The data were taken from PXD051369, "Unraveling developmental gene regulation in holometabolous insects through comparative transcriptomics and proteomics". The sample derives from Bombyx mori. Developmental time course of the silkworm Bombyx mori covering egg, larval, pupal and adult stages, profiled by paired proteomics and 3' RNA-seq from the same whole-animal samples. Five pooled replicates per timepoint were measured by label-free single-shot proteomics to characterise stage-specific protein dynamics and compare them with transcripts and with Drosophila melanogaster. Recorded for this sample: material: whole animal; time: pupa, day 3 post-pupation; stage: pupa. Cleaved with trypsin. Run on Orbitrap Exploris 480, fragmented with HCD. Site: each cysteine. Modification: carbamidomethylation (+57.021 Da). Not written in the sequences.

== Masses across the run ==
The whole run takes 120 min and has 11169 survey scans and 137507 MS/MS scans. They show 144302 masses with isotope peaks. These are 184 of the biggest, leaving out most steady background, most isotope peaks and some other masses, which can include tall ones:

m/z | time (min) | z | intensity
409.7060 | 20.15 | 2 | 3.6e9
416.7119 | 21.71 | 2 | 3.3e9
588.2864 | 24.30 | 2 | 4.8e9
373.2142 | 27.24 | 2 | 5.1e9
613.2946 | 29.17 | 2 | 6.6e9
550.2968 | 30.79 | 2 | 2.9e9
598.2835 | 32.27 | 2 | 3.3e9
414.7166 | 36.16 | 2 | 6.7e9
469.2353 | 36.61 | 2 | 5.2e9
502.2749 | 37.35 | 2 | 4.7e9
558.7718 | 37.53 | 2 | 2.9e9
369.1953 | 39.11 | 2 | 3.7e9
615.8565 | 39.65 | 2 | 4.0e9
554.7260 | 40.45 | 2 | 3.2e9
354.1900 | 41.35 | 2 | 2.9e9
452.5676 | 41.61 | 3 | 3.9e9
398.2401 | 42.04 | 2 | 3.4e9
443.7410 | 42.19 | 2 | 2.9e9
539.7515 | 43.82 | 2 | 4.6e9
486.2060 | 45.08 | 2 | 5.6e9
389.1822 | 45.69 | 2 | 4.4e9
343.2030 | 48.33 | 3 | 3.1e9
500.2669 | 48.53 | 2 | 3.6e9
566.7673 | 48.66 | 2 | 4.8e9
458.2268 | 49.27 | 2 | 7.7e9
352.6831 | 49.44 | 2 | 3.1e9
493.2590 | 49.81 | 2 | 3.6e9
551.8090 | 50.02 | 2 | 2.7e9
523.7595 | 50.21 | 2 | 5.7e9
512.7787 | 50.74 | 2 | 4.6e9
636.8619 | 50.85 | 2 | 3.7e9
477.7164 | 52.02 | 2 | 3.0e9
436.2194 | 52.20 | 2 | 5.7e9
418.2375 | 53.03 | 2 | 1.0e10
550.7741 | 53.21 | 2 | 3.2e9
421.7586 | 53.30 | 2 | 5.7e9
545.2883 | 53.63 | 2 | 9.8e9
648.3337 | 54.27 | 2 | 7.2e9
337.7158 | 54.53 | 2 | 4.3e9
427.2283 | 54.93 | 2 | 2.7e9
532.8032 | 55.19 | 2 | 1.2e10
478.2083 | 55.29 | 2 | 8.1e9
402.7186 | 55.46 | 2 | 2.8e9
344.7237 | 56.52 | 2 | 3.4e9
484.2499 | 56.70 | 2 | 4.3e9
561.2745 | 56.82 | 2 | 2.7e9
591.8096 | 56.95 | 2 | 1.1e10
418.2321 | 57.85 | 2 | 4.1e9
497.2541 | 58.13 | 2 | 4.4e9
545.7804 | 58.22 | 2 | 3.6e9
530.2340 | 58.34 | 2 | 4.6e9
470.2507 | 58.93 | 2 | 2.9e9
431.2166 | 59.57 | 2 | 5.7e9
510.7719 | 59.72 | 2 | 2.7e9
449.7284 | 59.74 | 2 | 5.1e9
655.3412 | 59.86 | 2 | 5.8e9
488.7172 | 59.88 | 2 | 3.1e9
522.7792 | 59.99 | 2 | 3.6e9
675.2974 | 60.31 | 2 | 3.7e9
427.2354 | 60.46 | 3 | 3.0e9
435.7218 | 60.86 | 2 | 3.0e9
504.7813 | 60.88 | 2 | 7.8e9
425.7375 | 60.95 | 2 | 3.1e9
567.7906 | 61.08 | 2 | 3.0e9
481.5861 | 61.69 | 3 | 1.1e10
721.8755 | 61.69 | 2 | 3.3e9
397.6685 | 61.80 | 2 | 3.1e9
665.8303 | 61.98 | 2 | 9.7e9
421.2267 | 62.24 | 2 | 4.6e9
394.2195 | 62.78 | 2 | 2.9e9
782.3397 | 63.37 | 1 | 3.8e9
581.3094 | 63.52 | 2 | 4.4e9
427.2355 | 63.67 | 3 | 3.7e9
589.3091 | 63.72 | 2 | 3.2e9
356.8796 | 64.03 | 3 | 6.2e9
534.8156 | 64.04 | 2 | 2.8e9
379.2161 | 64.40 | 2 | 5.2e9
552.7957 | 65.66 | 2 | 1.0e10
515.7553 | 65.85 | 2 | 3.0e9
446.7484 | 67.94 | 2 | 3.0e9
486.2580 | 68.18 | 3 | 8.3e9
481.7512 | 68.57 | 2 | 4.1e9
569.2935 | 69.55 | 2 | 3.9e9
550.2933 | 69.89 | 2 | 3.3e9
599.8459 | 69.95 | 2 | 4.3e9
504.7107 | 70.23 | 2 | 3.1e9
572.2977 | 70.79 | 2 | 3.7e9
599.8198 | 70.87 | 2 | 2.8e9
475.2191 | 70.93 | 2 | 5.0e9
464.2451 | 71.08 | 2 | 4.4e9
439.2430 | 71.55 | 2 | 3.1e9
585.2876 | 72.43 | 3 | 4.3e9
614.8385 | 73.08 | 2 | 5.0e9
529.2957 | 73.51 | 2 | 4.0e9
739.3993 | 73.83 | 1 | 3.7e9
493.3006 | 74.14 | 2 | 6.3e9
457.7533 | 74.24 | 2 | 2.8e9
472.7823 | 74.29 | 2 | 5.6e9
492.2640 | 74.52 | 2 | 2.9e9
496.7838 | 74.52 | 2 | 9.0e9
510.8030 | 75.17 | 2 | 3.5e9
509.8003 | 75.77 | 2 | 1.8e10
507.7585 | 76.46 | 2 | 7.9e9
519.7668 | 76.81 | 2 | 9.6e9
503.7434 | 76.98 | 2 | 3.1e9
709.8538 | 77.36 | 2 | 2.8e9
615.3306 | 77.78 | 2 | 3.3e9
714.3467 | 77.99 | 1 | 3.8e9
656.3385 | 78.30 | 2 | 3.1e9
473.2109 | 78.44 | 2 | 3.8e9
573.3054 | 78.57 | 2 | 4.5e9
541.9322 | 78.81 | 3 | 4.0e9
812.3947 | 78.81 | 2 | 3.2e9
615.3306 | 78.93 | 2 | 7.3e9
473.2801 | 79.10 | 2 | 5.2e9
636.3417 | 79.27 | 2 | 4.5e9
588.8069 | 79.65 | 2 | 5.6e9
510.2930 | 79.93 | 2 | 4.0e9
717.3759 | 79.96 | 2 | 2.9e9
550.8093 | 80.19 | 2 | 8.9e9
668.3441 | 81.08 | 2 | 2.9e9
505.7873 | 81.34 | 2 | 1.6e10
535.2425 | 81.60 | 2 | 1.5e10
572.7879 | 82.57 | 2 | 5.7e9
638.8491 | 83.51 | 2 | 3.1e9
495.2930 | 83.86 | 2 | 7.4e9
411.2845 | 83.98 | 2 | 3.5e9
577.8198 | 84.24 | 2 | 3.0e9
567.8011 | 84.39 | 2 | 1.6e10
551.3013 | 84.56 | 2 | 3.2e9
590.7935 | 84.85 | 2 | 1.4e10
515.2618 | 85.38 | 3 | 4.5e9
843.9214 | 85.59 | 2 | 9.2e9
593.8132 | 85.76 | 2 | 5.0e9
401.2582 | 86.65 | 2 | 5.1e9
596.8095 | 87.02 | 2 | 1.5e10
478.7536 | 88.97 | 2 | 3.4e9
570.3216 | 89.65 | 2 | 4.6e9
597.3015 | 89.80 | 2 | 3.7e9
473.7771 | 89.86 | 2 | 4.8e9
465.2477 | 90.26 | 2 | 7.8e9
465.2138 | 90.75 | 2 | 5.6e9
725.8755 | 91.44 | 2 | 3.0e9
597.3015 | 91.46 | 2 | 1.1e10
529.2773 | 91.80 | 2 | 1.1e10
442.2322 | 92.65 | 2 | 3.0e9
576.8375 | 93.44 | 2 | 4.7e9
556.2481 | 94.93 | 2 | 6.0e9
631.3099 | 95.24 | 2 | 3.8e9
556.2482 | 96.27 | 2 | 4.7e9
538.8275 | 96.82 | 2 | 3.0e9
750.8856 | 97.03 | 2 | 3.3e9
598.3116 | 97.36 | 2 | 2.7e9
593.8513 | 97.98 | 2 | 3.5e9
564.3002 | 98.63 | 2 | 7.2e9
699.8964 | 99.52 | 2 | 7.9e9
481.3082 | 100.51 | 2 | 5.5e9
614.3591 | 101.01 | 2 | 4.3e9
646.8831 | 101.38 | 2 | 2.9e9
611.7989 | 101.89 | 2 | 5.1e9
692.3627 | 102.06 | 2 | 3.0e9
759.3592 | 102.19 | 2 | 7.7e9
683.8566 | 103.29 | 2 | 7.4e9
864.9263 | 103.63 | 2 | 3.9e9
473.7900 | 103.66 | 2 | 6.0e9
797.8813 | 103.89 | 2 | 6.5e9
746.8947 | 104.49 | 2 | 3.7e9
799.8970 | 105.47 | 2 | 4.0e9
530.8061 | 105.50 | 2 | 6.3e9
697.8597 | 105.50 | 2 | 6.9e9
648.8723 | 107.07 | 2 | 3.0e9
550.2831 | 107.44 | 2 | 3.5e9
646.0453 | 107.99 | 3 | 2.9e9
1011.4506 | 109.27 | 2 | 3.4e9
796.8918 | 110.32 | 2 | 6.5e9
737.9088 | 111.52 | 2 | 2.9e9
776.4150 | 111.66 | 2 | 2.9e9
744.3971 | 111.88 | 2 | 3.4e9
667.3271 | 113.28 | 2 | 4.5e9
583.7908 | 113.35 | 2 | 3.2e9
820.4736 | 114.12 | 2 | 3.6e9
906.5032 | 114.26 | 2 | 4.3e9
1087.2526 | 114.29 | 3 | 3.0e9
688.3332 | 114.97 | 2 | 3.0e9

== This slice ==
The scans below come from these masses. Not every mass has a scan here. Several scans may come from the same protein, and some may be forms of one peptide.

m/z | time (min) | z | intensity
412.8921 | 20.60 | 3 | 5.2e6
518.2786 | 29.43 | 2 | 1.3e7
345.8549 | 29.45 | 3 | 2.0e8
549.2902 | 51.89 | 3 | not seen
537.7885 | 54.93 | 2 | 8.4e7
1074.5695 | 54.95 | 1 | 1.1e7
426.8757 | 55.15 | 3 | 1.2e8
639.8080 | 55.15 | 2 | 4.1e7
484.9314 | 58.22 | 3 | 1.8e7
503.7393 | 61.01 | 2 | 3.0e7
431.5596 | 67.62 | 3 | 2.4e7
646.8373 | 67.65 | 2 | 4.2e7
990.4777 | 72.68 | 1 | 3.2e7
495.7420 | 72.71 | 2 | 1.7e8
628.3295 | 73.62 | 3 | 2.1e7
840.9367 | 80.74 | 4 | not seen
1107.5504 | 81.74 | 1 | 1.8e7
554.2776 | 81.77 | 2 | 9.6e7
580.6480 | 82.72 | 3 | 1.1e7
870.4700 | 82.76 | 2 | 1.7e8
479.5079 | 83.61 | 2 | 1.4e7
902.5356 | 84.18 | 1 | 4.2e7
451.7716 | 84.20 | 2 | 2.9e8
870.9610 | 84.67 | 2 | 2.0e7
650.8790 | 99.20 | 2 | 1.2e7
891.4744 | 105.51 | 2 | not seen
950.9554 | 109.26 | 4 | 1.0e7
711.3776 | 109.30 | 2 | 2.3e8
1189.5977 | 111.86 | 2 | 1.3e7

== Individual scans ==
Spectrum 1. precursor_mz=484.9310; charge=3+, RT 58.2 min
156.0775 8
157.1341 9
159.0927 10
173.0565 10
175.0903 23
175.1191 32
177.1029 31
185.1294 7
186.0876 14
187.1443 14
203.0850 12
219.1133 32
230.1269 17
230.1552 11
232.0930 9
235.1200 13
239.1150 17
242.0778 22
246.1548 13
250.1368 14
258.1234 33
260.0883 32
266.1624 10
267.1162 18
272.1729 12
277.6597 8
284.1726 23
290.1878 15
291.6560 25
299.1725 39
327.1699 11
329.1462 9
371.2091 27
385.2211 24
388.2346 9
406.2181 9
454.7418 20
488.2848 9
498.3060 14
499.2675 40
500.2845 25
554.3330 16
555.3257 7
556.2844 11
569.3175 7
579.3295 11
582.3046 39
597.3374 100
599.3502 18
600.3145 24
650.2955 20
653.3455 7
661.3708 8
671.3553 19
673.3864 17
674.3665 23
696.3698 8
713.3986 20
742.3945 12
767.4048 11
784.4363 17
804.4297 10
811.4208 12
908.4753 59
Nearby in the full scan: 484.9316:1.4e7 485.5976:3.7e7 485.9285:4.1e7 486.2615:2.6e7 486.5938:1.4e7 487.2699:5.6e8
Best match: MALTKPHWIEAR (0.99)
Protein: Fumarylacetoacetase (693082, Q2F699)
Ions assigned:
* 159.0927 = imm. W
* 175.0903 = a2
* 175.1191 = y1
* 203.0850 = b2
* 246.1548 = y2
* 406.2181 = y6^2+
* 454.7418 = y7^2+
* 488.2848 = y4
* 569.3175 = y9^2+
* 661.3708 = y11^2+
* 674.3665 = y5
* 811.4208 = y6
* 908.4753 = y7

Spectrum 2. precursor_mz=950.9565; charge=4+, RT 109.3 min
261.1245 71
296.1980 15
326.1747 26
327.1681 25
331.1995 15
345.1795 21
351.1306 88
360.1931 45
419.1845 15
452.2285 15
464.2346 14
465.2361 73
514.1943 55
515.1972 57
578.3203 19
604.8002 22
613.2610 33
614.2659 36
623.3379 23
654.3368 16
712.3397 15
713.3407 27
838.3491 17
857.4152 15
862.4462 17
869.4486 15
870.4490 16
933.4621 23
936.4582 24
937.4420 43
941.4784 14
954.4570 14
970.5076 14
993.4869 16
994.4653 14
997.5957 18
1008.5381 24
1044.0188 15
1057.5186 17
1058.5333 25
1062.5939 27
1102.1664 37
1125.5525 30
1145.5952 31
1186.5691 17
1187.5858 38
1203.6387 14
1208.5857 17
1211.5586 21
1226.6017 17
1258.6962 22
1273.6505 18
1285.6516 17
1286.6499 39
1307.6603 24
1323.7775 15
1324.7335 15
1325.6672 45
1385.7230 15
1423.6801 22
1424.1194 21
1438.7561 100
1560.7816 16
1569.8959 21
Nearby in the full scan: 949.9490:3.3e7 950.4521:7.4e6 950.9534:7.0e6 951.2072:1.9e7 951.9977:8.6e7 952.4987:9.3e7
Best match: QTNVQM(+15.99)HVPVEVGDYTDFYSSLQHATNVGIMFR isolated at M+1 (0.80); alternatively QTNVQMH(+15.99)VPVEVGDYTDFYSSLQHATNVGIMFR isolated at M+1 (0.05)
Too few site-determining ions to place the modification firmly.
Protein: Fumarylacetoacetase (693082, Q2F699)
Ions assigned under the best match:
* 419.1845 = b7-18^2+
* 623.3379 = y5
* 838.3491 = b7-17
* 857.4152 = b15^2+
* 862.4462 = y15^2+
* 936.4582 = b8-18
* 937.4420 = b8-17
* 954.4570 = b8
* 993.4869 = y17^2+
* 1008.5381 = y9
* 1044.0188 = y18^2+
* 1125.5525 = y19^2+
* 1145.5952 = y10
* 1211.5586 = y21^2+
* 1273.6505 = y11
* 1423.6801 = y25^2+
* 1560.7816 = y14

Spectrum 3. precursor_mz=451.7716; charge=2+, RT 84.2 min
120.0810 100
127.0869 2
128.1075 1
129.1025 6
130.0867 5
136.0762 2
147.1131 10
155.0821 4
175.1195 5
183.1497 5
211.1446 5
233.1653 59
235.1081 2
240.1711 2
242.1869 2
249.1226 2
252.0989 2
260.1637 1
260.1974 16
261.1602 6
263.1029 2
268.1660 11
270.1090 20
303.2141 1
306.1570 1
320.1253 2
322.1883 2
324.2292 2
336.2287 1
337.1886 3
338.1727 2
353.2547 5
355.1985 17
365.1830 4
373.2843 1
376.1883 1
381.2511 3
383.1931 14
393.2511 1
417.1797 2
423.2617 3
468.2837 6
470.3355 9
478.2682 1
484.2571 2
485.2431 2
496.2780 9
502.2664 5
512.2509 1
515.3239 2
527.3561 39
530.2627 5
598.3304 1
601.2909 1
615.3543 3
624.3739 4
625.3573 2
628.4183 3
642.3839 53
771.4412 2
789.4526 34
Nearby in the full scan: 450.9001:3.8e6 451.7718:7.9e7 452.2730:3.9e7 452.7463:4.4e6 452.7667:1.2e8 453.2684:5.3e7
Best match: LFDGPLLK (0.99)
Protein: Fumarylacetoacetase (693082, Q2F699)
Ions assigned:
* 120.0810 = imm. F
* 127.0869 = GP-28 internal
* 129.1025 = y1-18
* 130.0867 = y1-17
* 147.1131 = y1
* 155.0821 = GP internal
* 183.1497 = PL-28 internal
* 211.1446 = PL internal
* 233.1653 = a2
* 235.1081 = FD-28 internal
* 242.1869 = y2-18
* 260.1974 = y2
* 261.1602 = b2
* 263.1029 = FD internal
* 268.1660 = GPL internal
* 270.1090 = DGP internal
* 320.1253 = FDG internal
* 324.2292 = PLL internal
* 373.2843 = y3
* 376.1883 = b3
* 381.2511 = GPLL internal
* 383.1931 = DGPL internal
* 417.1797 = FDGP internal
* 470.3355 = y4
* 502.2664 = a5
* 512.2509 = b5-18
* 527.3561 = y5
* 530.2627 = b5
* 624.3739 = y6-18
* 625.3573 = y6-17
* 642.3839 = y6
* 771.4412 = y7-18
* 789.4526 = y7

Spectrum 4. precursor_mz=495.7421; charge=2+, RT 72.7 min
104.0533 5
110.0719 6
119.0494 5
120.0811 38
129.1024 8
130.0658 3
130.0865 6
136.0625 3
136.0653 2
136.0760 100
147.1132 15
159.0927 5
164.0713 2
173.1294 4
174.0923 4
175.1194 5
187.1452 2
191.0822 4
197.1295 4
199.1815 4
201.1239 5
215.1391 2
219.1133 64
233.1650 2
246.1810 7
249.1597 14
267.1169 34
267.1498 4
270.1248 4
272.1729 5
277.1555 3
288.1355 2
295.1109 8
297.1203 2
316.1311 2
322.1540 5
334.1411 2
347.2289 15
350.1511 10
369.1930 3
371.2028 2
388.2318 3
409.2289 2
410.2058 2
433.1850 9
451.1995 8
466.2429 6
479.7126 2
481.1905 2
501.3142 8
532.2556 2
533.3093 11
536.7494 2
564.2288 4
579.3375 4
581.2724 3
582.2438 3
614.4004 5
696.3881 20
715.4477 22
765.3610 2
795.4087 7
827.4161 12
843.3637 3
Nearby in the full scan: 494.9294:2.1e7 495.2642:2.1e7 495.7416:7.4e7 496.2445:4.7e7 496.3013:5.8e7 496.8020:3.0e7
Best match: YMYWTVK (0.99)
Protein: Fumarylacetoacetase (693082, Q2F699)
Ions assigned:
* 104.0533 = imm. M
* 129.1024 = y1-18
* 130.0865 = y1-17
* 136.0760 = imm. Y
* 147.1132 = y1
* 159.0927 = imm. W
* 246.1810 = y2
* 267.1169 = a2
* 295.1109 = b2
* 347.2289 = y3
* 433.1850 = YWT-18 internal
* 451.1995 = YWT internal
* 481.1905 = MYW internal
* 533.3093 = y4
* 827.4161 = y6
Probably co-isolated: YITIIVNR [z=2] - y1 175.1194, b2 277.1555, y3 388.2318, y4 501.3142, y5 614.4004, y6 715.4477

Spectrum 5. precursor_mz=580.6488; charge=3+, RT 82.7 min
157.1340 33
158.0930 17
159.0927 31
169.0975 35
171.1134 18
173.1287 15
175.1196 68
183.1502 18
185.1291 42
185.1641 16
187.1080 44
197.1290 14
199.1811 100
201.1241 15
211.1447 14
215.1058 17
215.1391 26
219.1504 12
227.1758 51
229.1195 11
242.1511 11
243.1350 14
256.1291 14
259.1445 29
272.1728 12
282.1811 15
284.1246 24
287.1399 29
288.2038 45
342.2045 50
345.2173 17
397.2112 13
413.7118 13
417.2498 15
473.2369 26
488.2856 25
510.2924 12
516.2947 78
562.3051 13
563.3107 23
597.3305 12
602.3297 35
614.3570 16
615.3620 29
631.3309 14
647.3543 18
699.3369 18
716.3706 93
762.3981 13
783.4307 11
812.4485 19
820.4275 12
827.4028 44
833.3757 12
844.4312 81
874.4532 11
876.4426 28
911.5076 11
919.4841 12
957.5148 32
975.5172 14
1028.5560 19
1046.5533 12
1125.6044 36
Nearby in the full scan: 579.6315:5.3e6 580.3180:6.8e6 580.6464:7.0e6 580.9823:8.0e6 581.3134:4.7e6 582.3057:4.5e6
Best match: LLDVSSPALQNNAELR (0.99)
Protein: Fumarylacetoacetase (693082, Q2F699)
Ions assigned:
* 157.1340 = AL-28 internal
* 158.0930 = y1-17
* 169.0975 = PA internal
* 175.1196 = y1
* 185.1291 = AL internal
* 187.1080 = VS internal
* 199.1811 = a2
* 201.1241 = LD-28 internal
* 215.1058 = DV internal
* 215.1391 = EL-28 internal
* 227.1758 = b2
* 229.1195 = LD internal
* 242.1511 = LQ internal
* 243.1350 = EL internal
* 256.1291 = SPA internal
* 282.1811 = PAL internal
* 288.2038 = y2
* 342.2045 = b3
* 413.7118 = y7-18^2+
* 417.2498 = y3
* 488.2856 = y4
* 510.2924 = b5-18
* 563.3107 = y10^2+
* 597.3305 = b6-18
* 602.3297 = y5
* 699.3369 = y6-17
* 716.3706 = y6
* 783.4307 = b8
* 827.4028 = y7-17
* 844.4312 = y7
* 957.5148 = y8
* 1028.5560 = y9
* 1125.6044 = y10

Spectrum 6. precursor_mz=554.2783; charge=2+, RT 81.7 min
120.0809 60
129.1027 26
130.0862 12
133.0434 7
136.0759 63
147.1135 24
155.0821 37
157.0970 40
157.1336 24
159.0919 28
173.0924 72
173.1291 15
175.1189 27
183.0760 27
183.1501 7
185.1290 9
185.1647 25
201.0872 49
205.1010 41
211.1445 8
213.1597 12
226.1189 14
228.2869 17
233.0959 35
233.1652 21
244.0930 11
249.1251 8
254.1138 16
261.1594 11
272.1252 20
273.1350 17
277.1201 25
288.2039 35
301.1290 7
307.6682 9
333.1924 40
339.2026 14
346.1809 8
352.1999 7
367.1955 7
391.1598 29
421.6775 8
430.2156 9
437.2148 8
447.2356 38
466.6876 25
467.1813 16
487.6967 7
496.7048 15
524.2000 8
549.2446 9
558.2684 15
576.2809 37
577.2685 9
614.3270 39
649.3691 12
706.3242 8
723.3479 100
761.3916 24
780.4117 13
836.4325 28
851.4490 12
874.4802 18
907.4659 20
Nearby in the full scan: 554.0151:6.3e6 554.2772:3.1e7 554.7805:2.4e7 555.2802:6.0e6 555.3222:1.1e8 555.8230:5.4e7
Best match: EAALFENWK (0.99)
Protein: Fumarylacetoacetase (693082, Q2F699)
Ions assigned:
* 120.0809 = imm. F
* 129.1027 = y1-18
* 130.0862 = y1-17
* 147.1135 = y1
* 157.1336 = AL-28 internal
* 159.0919 = imm. W
* 173.0924 = a2
* 183.0760 = b2-18
* 185.1290 = AL internal
* 201.0872 = b2
* 233.1652 = LF-28 internal
* 244.0930 = EN internal
* 249.1251 = FE-28 internal
* 254.1138 = b3-18
* 261.1594 = LF internal
* 272.1252 = b3
* 273.1350 = NW-28 internal
* 277.1201 = FE internal
* 301.1290 = NW internal
* 333.1924 = y2
* 367.1955 = b4-18
* 391.1598 = FEN internal
* 447.2356 = y3
* 558.2684 = y4-18
* 576.2809 = y4
* 706.3242 = y5-17
* 723.3479 = y5
* 836.4325 = y6
* 907.4659 = y7

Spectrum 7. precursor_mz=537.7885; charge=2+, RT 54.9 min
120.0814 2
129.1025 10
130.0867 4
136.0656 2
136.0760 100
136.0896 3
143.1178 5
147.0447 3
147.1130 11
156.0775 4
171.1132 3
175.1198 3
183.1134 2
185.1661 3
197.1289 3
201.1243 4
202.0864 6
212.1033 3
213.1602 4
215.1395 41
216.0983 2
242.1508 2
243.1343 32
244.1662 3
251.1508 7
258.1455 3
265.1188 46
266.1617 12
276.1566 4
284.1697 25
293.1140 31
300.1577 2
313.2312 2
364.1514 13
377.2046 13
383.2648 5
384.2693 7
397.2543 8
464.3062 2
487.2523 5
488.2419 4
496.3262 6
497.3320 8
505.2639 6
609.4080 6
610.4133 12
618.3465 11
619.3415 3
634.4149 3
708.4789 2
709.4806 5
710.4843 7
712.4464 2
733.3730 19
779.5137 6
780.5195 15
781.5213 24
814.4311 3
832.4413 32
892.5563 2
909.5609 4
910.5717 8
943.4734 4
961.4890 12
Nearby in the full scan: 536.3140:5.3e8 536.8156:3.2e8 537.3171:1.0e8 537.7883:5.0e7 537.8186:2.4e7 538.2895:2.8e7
Best match: LEVDIQTEK (0.99)
Protein: Fumarylacetoacetase (693082, Q2F699)
Ions assigned:
* 129.1025 = y1-18
* 130.0867 = y1-17
* 147.1130 = y1
* 215.1395 = a2
* 243.1343 = b2
* 258.1455 = y2-18
* 276.1566 = y2
* 377.2046 = y3
* 487.2523 = y4-18
* 505.2639 = y4
* 618.3465 = y5
* 733.3730 = y6
* 814.4311 = y7-18
* 832.4413 = y7
* 943.4734 = y8-18
* 961.4890 = y8

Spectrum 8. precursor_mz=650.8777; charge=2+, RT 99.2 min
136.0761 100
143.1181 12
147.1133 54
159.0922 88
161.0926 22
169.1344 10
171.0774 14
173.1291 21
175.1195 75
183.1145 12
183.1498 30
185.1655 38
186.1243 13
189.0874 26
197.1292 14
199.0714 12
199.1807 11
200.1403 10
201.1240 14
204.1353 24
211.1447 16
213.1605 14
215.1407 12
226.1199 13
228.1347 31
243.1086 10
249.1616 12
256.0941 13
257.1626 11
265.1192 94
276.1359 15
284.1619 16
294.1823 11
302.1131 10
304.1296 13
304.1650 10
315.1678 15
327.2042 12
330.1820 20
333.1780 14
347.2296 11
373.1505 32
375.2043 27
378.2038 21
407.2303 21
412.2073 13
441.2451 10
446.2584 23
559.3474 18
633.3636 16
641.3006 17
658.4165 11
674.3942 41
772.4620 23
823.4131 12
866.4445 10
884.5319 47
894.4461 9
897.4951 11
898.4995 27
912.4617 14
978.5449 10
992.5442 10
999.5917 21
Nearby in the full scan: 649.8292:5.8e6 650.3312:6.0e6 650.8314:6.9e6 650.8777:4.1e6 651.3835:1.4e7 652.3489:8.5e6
Best match: TSLNLNVILEGK (0.99)
Protein: UDP-glucuronosyltransferase (Bm-UGT10287A, D6RUU7)
Ions assigned:
* 147.1133 = y1
* 161.0926 = a2
* 171.0774 = b2-18
* 186.1243 = y2-18
* 189.0874 = b2
* 204.1353 = y2
* 284.1619 = b3-18
* 315.1678 = y3-18
* 333.1780 = y3
* 446.2584 = y4
* 559.3474 = y5
* 658.4165 = y6
* 772.4620 = y7
* 999.5917 = y9

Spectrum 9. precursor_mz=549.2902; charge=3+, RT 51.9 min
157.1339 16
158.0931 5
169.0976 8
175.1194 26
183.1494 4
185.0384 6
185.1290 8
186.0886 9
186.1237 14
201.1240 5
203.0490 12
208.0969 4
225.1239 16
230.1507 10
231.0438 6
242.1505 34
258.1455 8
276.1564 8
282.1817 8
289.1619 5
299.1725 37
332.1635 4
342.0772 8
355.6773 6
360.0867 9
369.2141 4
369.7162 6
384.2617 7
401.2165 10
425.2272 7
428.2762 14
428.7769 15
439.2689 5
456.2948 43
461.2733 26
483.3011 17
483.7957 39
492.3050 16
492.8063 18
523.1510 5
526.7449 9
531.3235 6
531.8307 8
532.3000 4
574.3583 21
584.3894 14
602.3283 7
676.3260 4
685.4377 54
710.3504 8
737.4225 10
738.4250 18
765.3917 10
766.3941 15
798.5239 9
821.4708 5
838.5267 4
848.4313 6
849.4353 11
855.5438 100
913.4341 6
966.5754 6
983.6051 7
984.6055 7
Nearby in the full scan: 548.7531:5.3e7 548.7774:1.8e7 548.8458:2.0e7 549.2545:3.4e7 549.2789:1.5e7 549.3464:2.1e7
Best match: unknown

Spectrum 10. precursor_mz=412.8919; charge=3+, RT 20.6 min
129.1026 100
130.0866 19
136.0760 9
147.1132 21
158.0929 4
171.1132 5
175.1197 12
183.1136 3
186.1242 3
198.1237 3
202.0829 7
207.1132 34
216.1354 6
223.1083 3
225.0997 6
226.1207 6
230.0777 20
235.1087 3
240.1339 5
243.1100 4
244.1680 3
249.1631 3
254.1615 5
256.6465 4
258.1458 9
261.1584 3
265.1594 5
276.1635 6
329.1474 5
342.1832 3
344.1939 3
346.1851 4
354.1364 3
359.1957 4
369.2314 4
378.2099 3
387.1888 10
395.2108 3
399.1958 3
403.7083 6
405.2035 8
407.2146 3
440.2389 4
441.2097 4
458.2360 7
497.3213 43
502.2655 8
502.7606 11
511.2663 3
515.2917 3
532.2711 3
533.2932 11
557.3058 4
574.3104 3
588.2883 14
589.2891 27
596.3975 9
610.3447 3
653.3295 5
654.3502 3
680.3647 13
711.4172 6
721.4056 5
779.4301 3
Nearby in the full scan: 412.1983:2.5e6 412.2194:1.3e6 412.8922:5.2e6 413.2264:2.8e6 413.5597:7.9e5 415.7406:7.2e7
Best match: SKQNVFKEEK (0.99)
Protein: Fumarylacetoacetase (693082, Q2F699)
Ions assigned:
* 129.1026 = y1-18
* 130.0866 = y1-17
* 147.1132 = y1
* 198.1237 = b2-18
* 216.1354 = b2
* 258.1458 = y2-18
* 344.1939 = b3
* 387.1888 = y3-18
* 405.2035 = y3
* 407.2146 = precursor-17^3+
* 441.2097 = b4-17
* 458.2360 = b4
* 502.2655 = y8-18^2+
* 502.7606 = y8-17^2+
* 511.2663 = y8^2+
* 515.2917 = y4-18
* 533.2932 = y4
* 557.3058 = b5
* 680.3647 = y5
* 779.4301 = y6

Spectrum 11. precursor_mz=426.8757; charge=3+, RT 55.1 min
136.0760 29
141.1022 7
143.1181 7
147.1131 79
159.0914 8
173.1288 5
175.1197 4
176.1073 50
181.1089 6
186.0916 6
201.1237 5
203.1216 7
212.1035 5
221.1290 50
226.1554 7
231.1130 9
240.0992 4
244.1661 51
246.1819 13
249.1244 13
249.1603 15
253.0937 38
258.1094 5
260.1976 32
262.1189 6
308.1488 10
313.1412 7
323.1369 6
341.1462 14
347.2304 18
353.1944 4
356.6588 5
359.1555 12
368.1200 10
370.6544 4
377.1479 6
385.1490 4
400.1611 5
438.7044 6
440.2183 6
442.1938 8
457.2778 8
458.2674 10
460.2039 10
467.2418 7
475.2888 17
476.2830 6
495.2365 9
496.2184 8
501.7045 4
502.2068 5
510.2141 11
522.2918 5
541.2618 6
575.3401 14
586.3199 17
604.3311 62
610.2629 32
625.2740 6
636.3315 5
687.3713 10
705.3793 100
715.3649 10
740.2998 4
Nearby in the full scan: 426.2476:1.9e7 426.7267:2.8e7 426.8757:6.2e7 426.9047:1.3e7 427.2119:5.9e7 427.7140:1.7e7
Best match: HDDKFNFDIK (0.99)
Protein: Fumarylacetoacetase (693082, Q2F699)
Ions assigned:
* 147.1131 = y1
* 240.0992 = b4-17^2+
* 253.0937 = b2
* 260.1976 = y2
* 313.1412 = b5-18^2+
* 359.1555 = DDK internal
* 368.1200 = b3
* 370.6544 = b6-17^2+
* 377.1479 = NFD internal
* 496.2184 = b4
* 501.7045 = b8-17^2+
* 502.2068 = b8-17^2+ isotope
* 510.2141 = b8^2+
* 522.2918 = y4
* 625.2740 = b5-18
* 636.3315 = y5
* 740.2998 = b6-17

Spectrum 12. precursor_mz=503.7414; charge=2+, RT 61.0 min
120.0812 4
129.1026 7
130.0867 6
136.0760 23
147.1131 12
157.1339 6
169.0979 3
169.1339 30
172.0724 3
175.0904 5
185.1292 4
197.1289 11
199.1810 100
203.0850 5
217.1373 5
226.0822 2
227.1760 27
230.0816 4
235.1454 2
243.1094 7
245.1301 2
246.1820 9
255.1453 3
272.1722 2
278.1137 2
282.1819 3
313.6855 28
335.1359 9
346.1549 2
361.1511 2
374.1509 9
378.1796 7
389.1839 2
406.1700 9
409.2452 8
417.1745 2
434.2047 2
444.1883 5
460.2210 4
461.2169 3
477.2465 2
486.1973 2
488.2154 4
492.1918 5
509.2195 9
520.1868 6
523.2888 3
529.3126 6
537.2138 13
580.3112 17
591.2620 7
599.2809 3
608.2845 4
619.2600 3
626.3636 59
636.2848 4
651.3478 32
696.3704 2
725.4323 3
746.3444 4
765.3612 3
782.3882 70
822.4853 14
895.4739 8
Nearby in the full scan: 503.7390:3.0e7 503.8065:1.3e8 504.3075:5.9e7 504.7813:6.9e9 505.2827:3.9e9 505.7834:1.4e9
Best match: YM(+15.99)YWTVK (0.90)
Protein: Fumarylacetoacetase (693082, Q2F699)
Ions assigned:
* 129.1026 = y1-18
* 130.0867 = y1-17
* 136.0760 = imm. Y
* 147.1131 = y1
* 246.1820 = y2
* 696.3704 = y5

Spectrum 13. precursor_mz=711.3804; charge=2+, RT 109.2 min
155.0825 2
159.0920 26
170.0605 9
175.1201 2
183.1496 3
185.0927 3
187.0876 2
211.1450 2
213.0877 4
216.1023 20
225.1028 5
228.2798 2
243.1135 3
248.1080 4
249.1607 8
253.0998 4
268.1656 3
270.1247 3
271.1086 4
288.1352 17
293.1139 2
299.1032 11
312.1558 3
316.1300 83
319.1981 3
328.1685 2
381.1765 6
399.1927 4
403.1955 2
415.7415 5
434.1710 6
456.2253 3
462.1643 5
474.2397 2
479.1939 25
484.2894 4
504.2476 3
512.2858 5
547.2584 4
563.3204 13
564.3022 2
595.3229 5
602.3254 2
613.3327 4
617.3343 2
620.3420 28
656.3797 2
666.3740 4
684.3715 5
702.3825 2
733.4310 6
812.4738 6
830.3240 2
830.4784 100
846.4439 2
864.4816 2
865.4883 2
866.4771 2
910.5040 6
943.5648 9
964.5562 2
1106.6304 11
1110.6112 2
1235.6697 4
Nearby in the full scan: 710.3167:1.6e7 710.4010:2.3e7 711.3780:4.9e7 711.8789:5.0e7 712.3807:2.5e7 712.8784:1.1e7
Best match: WEYIPLGPFTAK (0.99)
Protein: Fumarylacetoacetase (693082, Q2F699)
Ions assigned:
* 155.0825 = GP internal
* 159.0920 = imm. W
* 183.1496 = IP-28 internal
* 211.1450 = IP internal
* 268.1656 = PLG internal
* 288.1352 = a2
* 293.1139 = EY internal
* 316.1300 = b2
* 319.1981 = y3
* 403.1955 = GPFT internal
* 415.7415 = y8^2+
* 479.1939 = b3
* 512.2858 = PLGPF internal
* 563.3204 = y5
* 602.3254 = y6-18
* 613.3327 = PLGPFT internal
* 620.3420 = y6
* 733.4310 = y7
* 812.4738 = y8-18
* 830.4784 = y8
* 943.5648 = y9
* 1106.6304 = y10
* 1235.6697 = y11

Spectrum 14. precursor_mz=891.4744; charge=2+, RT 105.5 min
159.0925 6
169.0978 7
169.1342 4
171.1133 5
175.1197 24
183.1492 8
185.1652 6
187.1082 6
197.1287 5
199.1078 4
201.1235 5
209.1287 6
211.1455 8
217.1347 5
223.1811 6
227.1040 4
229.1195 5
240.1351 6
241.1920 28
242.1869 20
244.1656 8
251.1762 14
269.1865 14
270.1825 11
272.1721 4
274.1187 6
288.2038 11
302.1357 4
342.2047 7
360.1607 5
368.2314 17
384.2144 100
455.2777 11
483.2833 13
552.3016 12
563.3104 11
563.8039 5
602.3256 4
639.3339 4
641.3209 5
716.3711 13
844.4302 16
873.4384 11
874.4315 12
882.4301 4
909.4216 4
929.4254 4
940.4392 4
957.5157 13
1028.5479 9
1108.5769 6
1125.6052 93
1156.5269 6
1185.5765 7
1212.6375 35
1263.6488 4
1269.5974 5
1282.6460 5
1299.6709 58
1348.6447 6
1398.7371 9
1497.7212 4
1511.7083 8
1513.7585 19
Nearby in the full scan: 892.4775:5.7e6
Relative to scan 5, the neutral mass is about 42.01 Da heavier. The peaks in common include scan 5's y2, y5, y6, y7, y8, y9, y10 and y10^2+. Shifted by that mass: that scan's b2 to 269.1865, b3 to 384.2144.
Best match: (+42.01)-LLDVSSPALQNNAELR (0.80)
Protein: Fumarylacetoacetase (693082, Q2F699), if the peptide is right
Ions assigned:
* 169.0978 = PA internal
* 175.1197 = y1
* 187.1082 = VS internal
* 201.1235 = LD-28 internal
* 229.1195 = LD internal
* 241.1920 = a2
* 251.1762 = b2-18
* 269.1865 = b2
* 288.2038 = y2
* 302.1357 = DVS internal
* 384.2144 = b3
* 483.2833 = b4
* 552.3016 = b5-18
* 563.3104 = y10^2+
* 602.3256 = y5
* 639.3339 = b6-18
* 716.3711 = y6
* 844.4302 = y7
* 957.5157 = y8
* 1028.5479 = y9
* 1108.5769 = y10-17
* 1125.6052 = y10
* 1212.6375 = y11
* 1282.6460 = y12-17
* 1299.6709 = y12
* 1398.7371 = y13
* 1513.7585 = y14

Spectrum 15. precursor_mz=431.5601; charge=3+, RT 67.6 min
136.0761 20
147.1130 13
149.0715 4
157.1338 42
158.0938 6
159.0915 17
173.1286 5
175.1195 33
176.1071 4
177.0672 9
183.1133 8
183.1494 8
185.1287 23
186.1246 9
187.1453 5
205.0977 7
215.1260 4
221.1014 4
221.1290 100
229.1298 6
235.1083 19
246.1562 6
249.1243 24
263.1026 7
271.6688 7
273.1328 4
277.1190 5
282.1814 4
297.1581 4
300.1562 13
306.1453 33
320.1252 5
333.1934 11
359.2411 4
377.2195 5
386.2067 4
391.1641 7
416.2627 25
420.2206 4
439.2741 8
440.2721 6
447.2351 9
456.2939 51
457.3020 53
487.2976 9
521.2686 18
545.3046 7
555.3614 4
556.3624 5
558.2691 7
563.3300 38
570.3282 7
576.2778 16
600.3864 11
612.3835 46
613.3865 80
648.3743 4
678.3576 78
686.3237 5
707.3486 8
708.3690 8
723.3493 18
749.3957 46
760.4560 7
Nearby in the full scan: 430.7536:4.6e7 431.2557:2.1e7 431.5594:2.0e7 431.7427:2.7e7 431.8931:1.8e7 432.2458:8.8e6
Against scan 6, this peptide measures about 185.12 Da heavier. Shared peaks include that scan's y1, y2, y3, y4 and y5. Shifted by that mass: scan 6's b2 to 386.2067 (b4 here).
Best match: GKEAALFENWK (0.90)
Protein: Fumarylacetoacetase (693082, Q2F699)
Ions assigned:
* 147.1130 = y1
* 159.0915 = imm. W
* 186.1246 = b2
* 297.1581 = b3-18
* 333.1934 = y2
* 386.2067 = b4
* 447.2351 = y3
* 558.2691 = y4-18
* 570.3282 = b6
* 576.2778 = y4
* 723.3493 = y5
Probably co-isolated: TFGVPIAR [z=2] - y1 175.1195, y2 246.1562, b2 249.1243, b3 306.1453, y3 359.2411, y4 456.2939, y5 555.3614, y6 612.3835

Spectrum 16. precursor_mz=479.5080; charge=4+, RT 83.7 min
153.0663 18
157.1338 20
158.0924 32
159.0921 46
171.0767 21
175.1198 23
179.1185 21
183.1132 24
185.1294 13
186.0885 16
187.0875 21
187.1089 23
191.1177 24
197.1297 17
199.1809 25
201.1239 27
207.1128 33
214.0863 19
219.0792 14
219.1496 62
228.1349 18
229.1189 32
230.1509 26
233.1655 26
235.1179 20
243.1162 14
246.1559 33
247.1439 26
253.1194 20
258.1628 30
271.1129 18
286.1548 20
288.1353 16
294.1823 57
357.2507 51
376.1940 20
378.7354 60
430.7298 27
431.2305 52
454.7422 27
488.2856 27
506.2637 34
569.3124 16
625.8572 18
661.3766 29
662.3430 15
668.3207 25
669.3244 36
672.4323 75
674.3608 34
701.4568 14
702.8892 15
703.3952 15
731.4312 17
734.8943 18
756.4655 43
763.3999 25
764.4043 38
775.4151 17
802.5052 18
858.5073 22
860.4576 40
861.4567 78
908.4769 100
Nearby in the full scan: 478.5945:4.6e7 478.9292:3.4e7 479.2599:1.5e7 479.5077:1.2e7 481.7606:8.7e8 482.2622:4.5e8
Best match: LNAFM(+15.99)ALTKPHWIEAR isolated at M+1 (0.98)
Protein: Fumarylacetoacetase (693082, Q2F699)
Ions assigned:
* 158.0924 = y1-17
* 159.0921 = imm. W
* 175.1198 = y1
* 228.1349 = b2
* 246.1559 = y2
* 454.7422 = y7^2+
* 488.2856 = y4
* 569.3124 = y9^2+
* 625.8572 = y10^2+
* 661.3766 = y11^2+
* 674.3608 = y5
* 702.8892 = y12-64^2+
* 703.3952 = y12-64^2+ isotope
* 734.8943 = y12^2+
* 861.4567 = b15-18^2+
* 908.4769 = y7

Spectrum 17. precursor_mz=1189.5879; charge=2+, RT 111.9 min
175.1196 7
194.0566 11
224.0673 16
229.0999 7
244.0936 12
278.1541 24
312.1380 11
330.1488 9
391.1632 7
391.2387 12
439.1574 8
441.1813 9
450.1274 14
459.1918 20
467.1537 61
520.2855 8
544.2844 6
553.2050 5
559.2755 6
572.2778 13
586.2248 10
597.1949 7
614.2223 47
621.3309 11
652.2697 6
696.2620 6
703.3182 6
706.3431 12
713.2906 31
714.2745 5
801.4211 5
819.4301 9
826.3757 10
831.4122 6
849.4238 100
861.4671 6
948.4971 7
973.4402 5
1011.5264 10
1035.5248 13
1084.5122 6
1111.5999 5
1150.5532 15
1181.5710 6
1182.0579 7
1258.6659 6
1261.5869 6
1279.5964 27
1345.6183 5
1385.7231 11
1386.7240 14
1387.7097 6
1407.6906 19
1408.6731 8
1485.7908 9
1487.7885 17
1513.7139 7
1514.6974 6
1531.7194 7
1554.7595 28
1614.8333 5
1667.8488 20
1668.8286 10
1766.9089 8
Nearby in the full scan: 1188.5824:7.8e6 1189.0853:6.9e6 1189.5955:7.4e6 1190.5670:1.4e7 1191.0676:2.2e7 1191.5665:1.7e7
Best match: LM(+15.99)DFELEVGAFVGGPPTQLGER (0.60)
Protein: Fumarylacetoacetase (693082, Q2F699), if the peptide is right
Ions assigned:
* 175.1196 = y1
* 652.2697 = b5
* 1011.5264 = y10
* 1385.7231 = y14
* 1386.7240 = y14 isotope

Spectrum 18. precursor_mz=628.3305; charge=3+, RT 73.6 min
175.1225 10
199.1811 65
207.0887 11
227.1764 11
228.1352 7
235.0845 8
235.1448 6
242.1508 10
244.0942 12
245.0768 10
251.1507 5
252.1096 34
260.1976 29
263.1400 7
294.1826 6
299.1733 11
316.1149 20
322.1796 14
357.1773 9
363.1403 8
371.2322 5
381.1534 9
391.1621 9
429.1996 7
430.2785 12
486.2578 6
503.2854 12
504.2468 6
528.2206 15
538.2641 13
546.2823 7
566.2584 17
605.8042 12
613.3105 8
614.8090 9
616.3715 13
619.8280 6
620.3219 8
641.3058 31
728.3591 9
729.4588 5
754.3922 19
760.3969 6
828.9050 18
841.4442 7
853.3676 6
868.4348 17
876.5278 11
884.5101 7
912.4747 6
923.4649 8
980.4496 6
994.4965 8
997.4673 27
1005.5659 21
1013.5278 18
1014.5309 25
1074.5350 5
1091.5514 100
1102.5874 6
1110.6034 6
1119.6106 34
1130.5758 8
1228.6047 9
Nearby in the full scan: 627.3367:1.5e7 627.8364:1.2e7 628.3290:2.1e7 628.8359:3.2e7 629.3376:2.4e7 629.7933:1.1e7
Best match: LIDEALHPAYNTDVVGR (0.90)
Protein: UDP-glucuronosyltransferase (Bm-UGT10287A, D6RUU7)
Ions assigned:
* 199.1811 = a2
* 227.1764 = b2
* 316.1149 = DEA internal
* 429.1996 = IDEA internal
* 430.2785 = y4
* 546.2823 = y10^2+
* 605.8042 = y11-18^2+
* 614.8090 = y11^2+
* 760.3969 = y7
* 828.9050 = y15^2+
* 923.4649 = y8
* 994.4965 = y9
* 1091.5514 = y10
* 1228.6047 = y11
Probably co-isolated: HNEFILNELK [z=2] - b2 252.1096, y2 260.1976, b3 381.1534, y4 503.2854, b4 528.2206, y5 616.3715, b5 641.3058, b6 754.3922, b7 868.4348, y7 876.5278, y8 1005.5659, y9 1119.6106

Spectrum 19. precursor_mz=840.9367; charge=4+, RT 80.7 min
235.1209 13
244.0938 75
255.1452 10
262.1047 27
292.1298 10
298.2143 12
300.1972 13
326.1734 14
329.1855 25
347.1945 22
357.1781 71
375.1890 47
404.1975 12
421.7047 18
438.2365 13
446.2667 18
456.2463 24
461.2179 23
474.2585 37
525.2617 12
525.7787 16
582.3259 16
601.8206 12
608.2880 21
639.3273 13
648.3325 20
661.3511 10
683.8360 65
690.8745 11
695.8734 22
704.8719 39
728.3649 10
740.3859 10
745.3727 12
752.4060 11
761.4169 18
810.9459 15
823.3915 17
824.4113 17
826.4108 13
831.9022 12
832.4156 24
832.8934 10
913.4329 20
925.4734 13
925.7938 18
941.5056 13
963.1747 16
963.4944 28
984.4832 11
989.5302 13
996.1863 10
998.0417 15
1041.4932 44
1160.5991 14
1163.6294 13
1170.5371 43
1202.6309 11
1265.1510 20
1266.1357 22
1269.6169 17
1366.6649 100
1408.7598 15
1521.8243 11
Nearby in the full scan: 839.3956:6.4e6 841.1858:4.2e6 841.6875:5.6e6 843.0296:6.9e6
Best match: SSSIVISGTPIHRPYGQTLPVEGAAPHFGPCK (0.99)
Protein: Fumarylacetoacetase (693082, Q2F699)
Ions assigned:
* 235.1209 = PH internal
* 244.0938 = b3-18
* 262.1047 = b3
* 326.1734 = PVE internal
* 347.1945 = a4
* 357.1781 = b4-18
* 375.1890 = b4
* 404.1975 = y3
* 421.7047 = y7^2+
* 446.2667 = a5
* 456.2463 = b5-18
* 461.2179 = y4
* 474.2585 = b5
* 608.2880 = y5
* 683.8360 = y13^2+
* 740.3859 = y14^2+
* 913.4329 = y8
* 925.4734 = y26^3+
* 941.5056 = b18^2+
* 963.1747 = y27^3+
* 984.4832 = y9
* 989.5302 = b19-17^2+
* 996.1863 = y28^3+
* 998.0417 = b19^2+
* 1041.4932 = y10
* 1170.5371 = y11
* 1265.1510 = y23^2+
* 1269.6169 = y12
* 1366.6649 = y13

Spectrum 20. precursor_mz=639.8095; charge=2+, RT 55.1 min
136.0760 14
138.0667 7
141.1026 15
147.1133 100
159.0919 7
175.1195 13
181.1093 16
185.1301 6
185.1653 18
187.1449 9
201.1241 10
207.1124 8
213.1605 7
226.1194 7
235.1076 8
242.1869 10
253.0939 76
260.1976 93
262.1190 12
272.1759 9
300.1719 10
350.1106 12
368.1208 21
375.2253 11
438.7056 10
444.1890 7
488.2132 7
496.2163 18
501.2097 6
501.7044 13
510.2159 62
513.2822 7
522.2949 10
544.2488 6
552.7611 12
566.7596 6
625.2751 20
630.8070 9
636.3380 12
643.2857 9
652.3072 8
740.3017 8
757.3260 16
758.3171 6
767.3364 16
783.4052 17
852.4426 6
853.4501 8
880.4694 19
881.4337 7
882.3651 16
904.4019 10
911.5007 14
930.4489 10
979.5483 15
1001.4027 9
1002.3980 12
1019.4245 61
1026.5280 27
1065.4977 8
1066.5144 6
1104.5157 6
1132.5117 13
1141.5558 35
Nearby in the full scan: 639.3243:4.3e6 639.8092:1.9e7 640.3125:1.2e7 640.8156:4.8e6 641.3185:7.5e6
The same neutral mass as scan 11, in a different charge state and at about the same time. The peaks in common include that scan's b2, b3, b4, b8^2+, y1, y2, y4 and y5.
Best match: HDDKFNFDIK (0.99)
Protein: Fumarylacetoacetase (693082, Q2F699)
Ions assigned:
* 147.1133 = y1
* 242.1869 = y2-18
* 253.0939 = b2
* 260.1976 = y2
* 262.1190 = FN internal
* 350.1106 = b3-18
* 368.1208 = b3
* 375.2253 = y3
* 444.1890 = b7-17^2+
* 496.2163 = b4
* 501.2097 = b8-18^2+
* 501.7044 = b8-17^2+
* 510.2159 = b8^2+
* 522.2949 = y4
* 566.7596 = b9^2+
* 625.2751 = b5-18
* 630.8070 = precursor-18^2+
* 636.3380 = y5
* 643.2857 = b5
* 740.3017 = b6-17
* 757.3260 = b6
* 783.4052 = y6
* 904.4019 = b7
* 911.5007 = y7
* 1002.3980 = b8-17
* 1019.4245 = b8
* 1026.5280 = y8
* 1104.5157 = a9
* 1132.5117 = b9
* 1141.5558 = y9

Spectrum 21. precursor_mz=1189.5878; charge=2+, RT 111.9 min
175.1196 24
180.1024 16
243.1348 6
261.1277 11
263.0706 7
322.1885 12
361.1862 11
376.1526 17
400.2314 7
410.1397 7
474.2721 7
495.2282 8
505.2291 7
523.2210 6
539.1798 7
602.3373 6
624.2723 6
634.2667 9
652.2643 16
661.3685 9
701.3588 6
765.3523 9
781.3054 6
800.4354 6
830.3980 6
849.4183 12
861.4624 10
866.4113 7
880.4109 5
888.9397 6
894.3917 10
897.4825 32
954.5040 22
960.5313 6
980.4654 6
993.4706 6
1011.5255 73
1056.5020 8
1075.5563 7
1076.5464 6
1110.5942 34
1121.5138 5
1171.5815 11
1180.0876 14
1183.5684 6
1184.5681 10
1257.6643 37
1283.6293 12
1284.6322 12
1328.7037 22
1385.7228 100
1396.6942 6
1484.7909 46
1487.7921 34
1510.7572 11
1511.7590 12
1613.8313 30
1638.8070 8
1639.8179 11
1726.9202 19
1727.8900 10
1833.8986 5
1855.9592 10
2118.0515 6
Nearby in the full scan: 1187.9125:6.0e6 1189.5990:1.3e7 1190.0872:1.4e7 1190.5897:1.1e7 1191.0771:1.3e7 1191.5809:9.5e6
Best match: LM(+15.99)DFELEVGAFVGGPPTQLGER (0.99)
Protein: Fumarylacetoacetase (693082, Q2F699)
Ions assigned:
* 175.1196 = y1
* 243.1348 = EL internal
* 261.1277 = b2
* 263.0706 = M(+15.99)D internal
* 361.1862 = y3
* 376.1526 = b3
* 410.1397 = M(+15.99)DF internal
* 474.2721 = y4
* 495.2282 = a4
* 505.2291 = DFEL internal
* 523.2210 = b4
* 539.1798 = M(+15.99)DFE internal
* 624.2723 = a5
* 652.2643 = b5
* 765.3523 = b6
* 800.4354 = y7
* 830.3980 = b7-64
* 894.3917 = b7
* 897.4825 = y8
* 954.5040 = y9
* 993.4706 = b8
* 1011.5255 = y10
* 1110.5942 = y11
* 1121.5138 = b10
* 1257.6643 = y12
* 1328.7037 = y13
* 1385.7228 = y14
* 1484.7909 = y15
* 1613.8313 = y16
* 1726.9202 = y17
* 1855.9592 = y18
* 2118.0515 = y20

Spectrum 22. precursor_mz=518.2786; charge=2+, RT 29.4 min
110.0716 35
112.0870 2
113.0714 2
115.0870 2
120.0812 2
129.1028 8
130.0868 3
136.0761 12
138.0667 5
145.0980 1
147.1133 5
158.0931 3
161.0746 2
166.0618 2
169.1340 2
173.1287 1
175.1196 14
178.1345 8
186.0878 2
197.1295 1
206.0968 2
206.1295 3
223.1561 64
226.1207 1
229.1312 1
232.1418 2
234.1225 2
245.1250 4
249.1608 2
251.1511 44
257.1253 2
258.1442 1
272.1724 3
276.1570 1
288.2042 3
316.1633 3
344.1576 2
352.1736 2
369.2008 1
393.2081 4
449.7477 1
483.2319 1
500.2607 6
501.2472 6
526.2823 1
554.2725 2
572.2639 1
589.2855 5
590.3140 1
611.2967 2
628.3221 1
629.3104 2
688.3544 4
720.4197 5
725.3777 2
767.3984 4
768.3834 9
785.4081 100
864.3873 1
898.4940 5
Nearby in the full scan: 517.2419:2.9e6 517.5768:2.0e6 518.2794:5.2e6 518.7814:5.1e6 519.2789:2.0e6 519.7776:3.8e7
Best match: HLPVGYHGR (0.99)
Protein: Fumarylacetoacetase (693082, Q2F699)
Ions assigned:
* 110.0716 = imm. H
* 112.0870 = imm. R-17
* 136.0761 = imm. Y
* 158.0931 = y1-17
* 169.1340 = PV-28 internal
* 175.1196 = y1
* 197.1295 = PV internal
* 223.1561 = a2
* 232.1418 = y2
* 251.1511 = b2
* 352.1736 = y3-17
* 369.2008 = y3
* 393.2081 = y7^2+
* 449.7477 = y8^2+
* 554.2725 = PVGYH internal
* 572.2639 = y5-17
* 589.2855 = y5
* 611.2967 = PVGYHG internal
* 688.3544 = y6
* 768.3834 = y7-17
* 785.4081 = y7
* 898.4940 = y8

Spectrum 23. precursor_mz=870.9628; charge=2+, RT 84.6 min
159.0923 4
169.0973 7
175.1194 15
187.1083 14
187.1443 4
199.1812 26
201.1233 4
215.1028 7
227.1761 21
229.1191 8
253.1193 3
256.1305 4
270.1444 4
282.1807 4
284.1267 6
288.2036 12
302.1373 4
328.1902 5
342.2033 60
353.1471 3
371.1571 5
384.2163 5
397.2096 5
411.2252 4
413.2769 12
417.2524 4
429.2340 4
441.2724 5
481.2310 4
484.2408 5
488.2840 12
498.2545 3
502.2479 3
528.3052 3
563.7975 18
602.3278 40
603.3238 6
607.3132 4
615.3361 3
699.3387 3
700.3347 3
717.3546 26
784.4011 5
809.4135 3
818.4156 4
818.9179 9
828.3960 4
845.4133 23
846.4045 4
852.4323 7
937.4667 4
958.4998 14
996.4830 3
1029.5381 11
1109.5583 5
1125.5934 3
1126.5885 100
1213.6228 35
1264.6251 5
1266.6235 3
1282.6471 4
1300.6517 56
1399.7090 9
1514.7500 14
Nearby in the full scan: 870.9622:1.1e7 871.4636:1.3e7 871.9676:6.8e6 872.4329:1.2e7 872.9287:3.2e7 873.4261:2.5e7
Compared with scan 5, the neutral mass is about 0.99 Da heavier. The peaks in common include scan 5's b2, b3, y1, y2, y4 and y5. Shifted by that mass: that scan's y6 to 717.3546, y7 to 845.4133, y8 to 958.4998, y9 to 1029.5381, y10 to 1126.5885.
Best match: LLDVSSPALQN(+0.98)NAELR (0.95)
Protein: Fumarylacetoacetase (693082, Q2F699)
Ions assigned:
* 169.0973 = PA internal
* 175.1194 = y1
* 187.1083 = VS internal
* 199.1812 = a2
* 201.1233 = LD-28 internal
* 215.1028 = DV internal
* 227.1761 = b2
* 229.1191 = LD internal
* 256.1305 = SPA internal
* 282.1807 = PAL internal
* 284.1267 = DVS-18 internal
* 288.2036 = y2
* 302.1373 = DVS internal
* 328.1902 = LDV internal
* 342.2033 = b3
* 413.2769 = a4
* 441.2724 = b4
* 488.2840 = y4
* 528.3052 = b5
* 563.7975 = y10^2+
* 602.3278 = y5
* 607.3132 = y11^2+
* 615.3361 = b6
* 699.3387 = y6-18
* 700.3347 = y6-17
* 717.3546 = y6
* 845.4133 = y7
* 958.4998 = y8
* 1029.5381 = y9
* 1109.5583 = y10-17
* 1126.5885 = y10
* 1213.6228 = y11
* 1282.6471 = y12-18
* 1300.6517 = y12
* 1399.7090 = y13
* 1514.7500 = y14

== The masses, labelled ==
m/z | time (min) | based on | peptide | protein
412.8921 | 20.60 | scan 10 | SKQNVFKEEK | Fumarylacetoacetase (Q2F699)
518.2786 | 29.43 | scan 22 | HLPVGYHGR | Fumarylacetoacetase (Q2F699)
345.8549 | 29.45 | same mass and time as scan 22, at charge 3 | HLPVGYHGR | Fumarylacetoacetase (Q2F699)
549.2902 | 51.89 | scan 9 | no label | -
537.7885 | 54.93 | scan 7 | LEVDIQTEK | Fumarylacetoacetase (Q2F699)
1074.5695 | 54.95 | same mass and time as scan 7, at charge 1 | LEVDIQTEK | Fumarylacetoacetase (Q2F699)
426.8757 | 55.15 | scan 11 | HDDKFNFDIK | Fumarylacetoacetase (Q2F699)
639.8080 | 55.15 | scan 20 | HDDKFNFDIK | Fumarylacetoacetase (Q2F699)
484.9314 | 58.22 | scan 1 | MALTKPHWIEAR | Fumarylacetoacetase (Q2F699)
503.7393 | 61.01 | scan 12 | YM(+15.99)YWTVK | Fumarylacetoacetase (Q2F699)
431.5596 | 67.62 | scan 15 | GKEAALFENWK | Fumarylacetoacetase (Q2F699)
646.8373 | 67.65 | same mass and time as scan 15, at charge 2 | GKEAALFENWK | Fumarylacetoacetase (Q2F699)
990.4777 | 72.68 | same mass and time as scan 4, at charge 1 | YMYWTVK | Fumarylacetoacetase (Q2F699)
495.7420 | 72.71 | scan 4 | YMYWTVK | Fumarylacetoacetase (Q2F699)
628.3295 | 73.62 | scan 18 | LIDEALHPAYNTDVVGR | UDP-glucuronosyltransferase (D6RUU7)
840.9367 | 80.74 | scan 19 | SSSIVISGTPIHRPYGQTLPVEGAAPHFGPCK | Fumarylacetoacetase (Q2F699)
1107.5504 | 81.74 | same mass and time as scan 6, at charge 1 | EAALFENWK | Fumarylacetoacetase (Q2F699)
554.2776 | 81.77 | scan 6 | EAALFENWK | Fumarylacetoacetase (Q2F699)
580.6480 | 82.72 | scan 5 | LLDVSSPALQNNAELR | Fumarylacetoacetase (Q2F699)
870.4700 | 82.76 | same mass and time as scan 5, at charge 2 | LLDVSSPALQNNAELR | Fumarylacetoacetase (Q2F699)
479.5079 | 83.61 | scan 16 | LNAFM(+15.99)ALTKPHWIEAR isolated at M+1 | Fumarylacetoacetase (Q2F699)
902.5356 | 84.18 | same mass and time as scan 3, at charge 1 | LFDGPLLK | Fumarylacetoacetase (Q2F699)
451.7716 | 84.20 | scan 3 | LFDGPLLK | Fumarylacetoacetase (Q2F699)
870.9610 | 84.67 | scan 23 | LLDVSSPALQN(+0.98)NAELR | Fumarylacetoacetase (Q2F699)
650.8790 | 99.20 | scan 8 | TSLNLNVILEGK | UDP-glucuronosyltransferase (D6RUU7)
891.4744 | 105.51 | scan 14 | (+42.01)-LLDVSSPALQNNAELR (uncertain) | Fumarylacetoacetase (Q2F699), if the peptide is right
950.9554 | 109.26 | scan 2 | QTNVQM(+15.99)HVPVEVGDYTDFYSSLQHATNVGIMFR isolated at M+1 (site uncertain) | Fumarylacetoacetase (Q2F699)
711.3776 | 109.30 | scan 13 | WEYIPLGPFTAK | Fumarylacetoacetase (Q2F699)
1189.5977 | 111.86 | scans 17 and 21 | LM(+15.99)DFELEVGAFVGGPPTQLGER | Fumarylacetoacetase (Q2F699)

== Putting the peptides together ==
- Scans 1, 2, 3, 4, 5, 6, 7, 10, 11, 12, 13, 15, 16, 19, 20, 21, 22 and 23: 15 peptides of Fumarylacetoacetase (693082, Q2F699). These scans cover residues 50-83, 89-104, 111-217, 244-255, 291-309 and 323-329 of its 423 residues. Scans 14 and 17 may belong here too.
- Scans 8 and 18: 2 peptides of UDP-glucuronosyltransferase (Bm-UGT10287A, D6RUU7). These scans cover residues 81-92 and 168-184 of its 514 residues.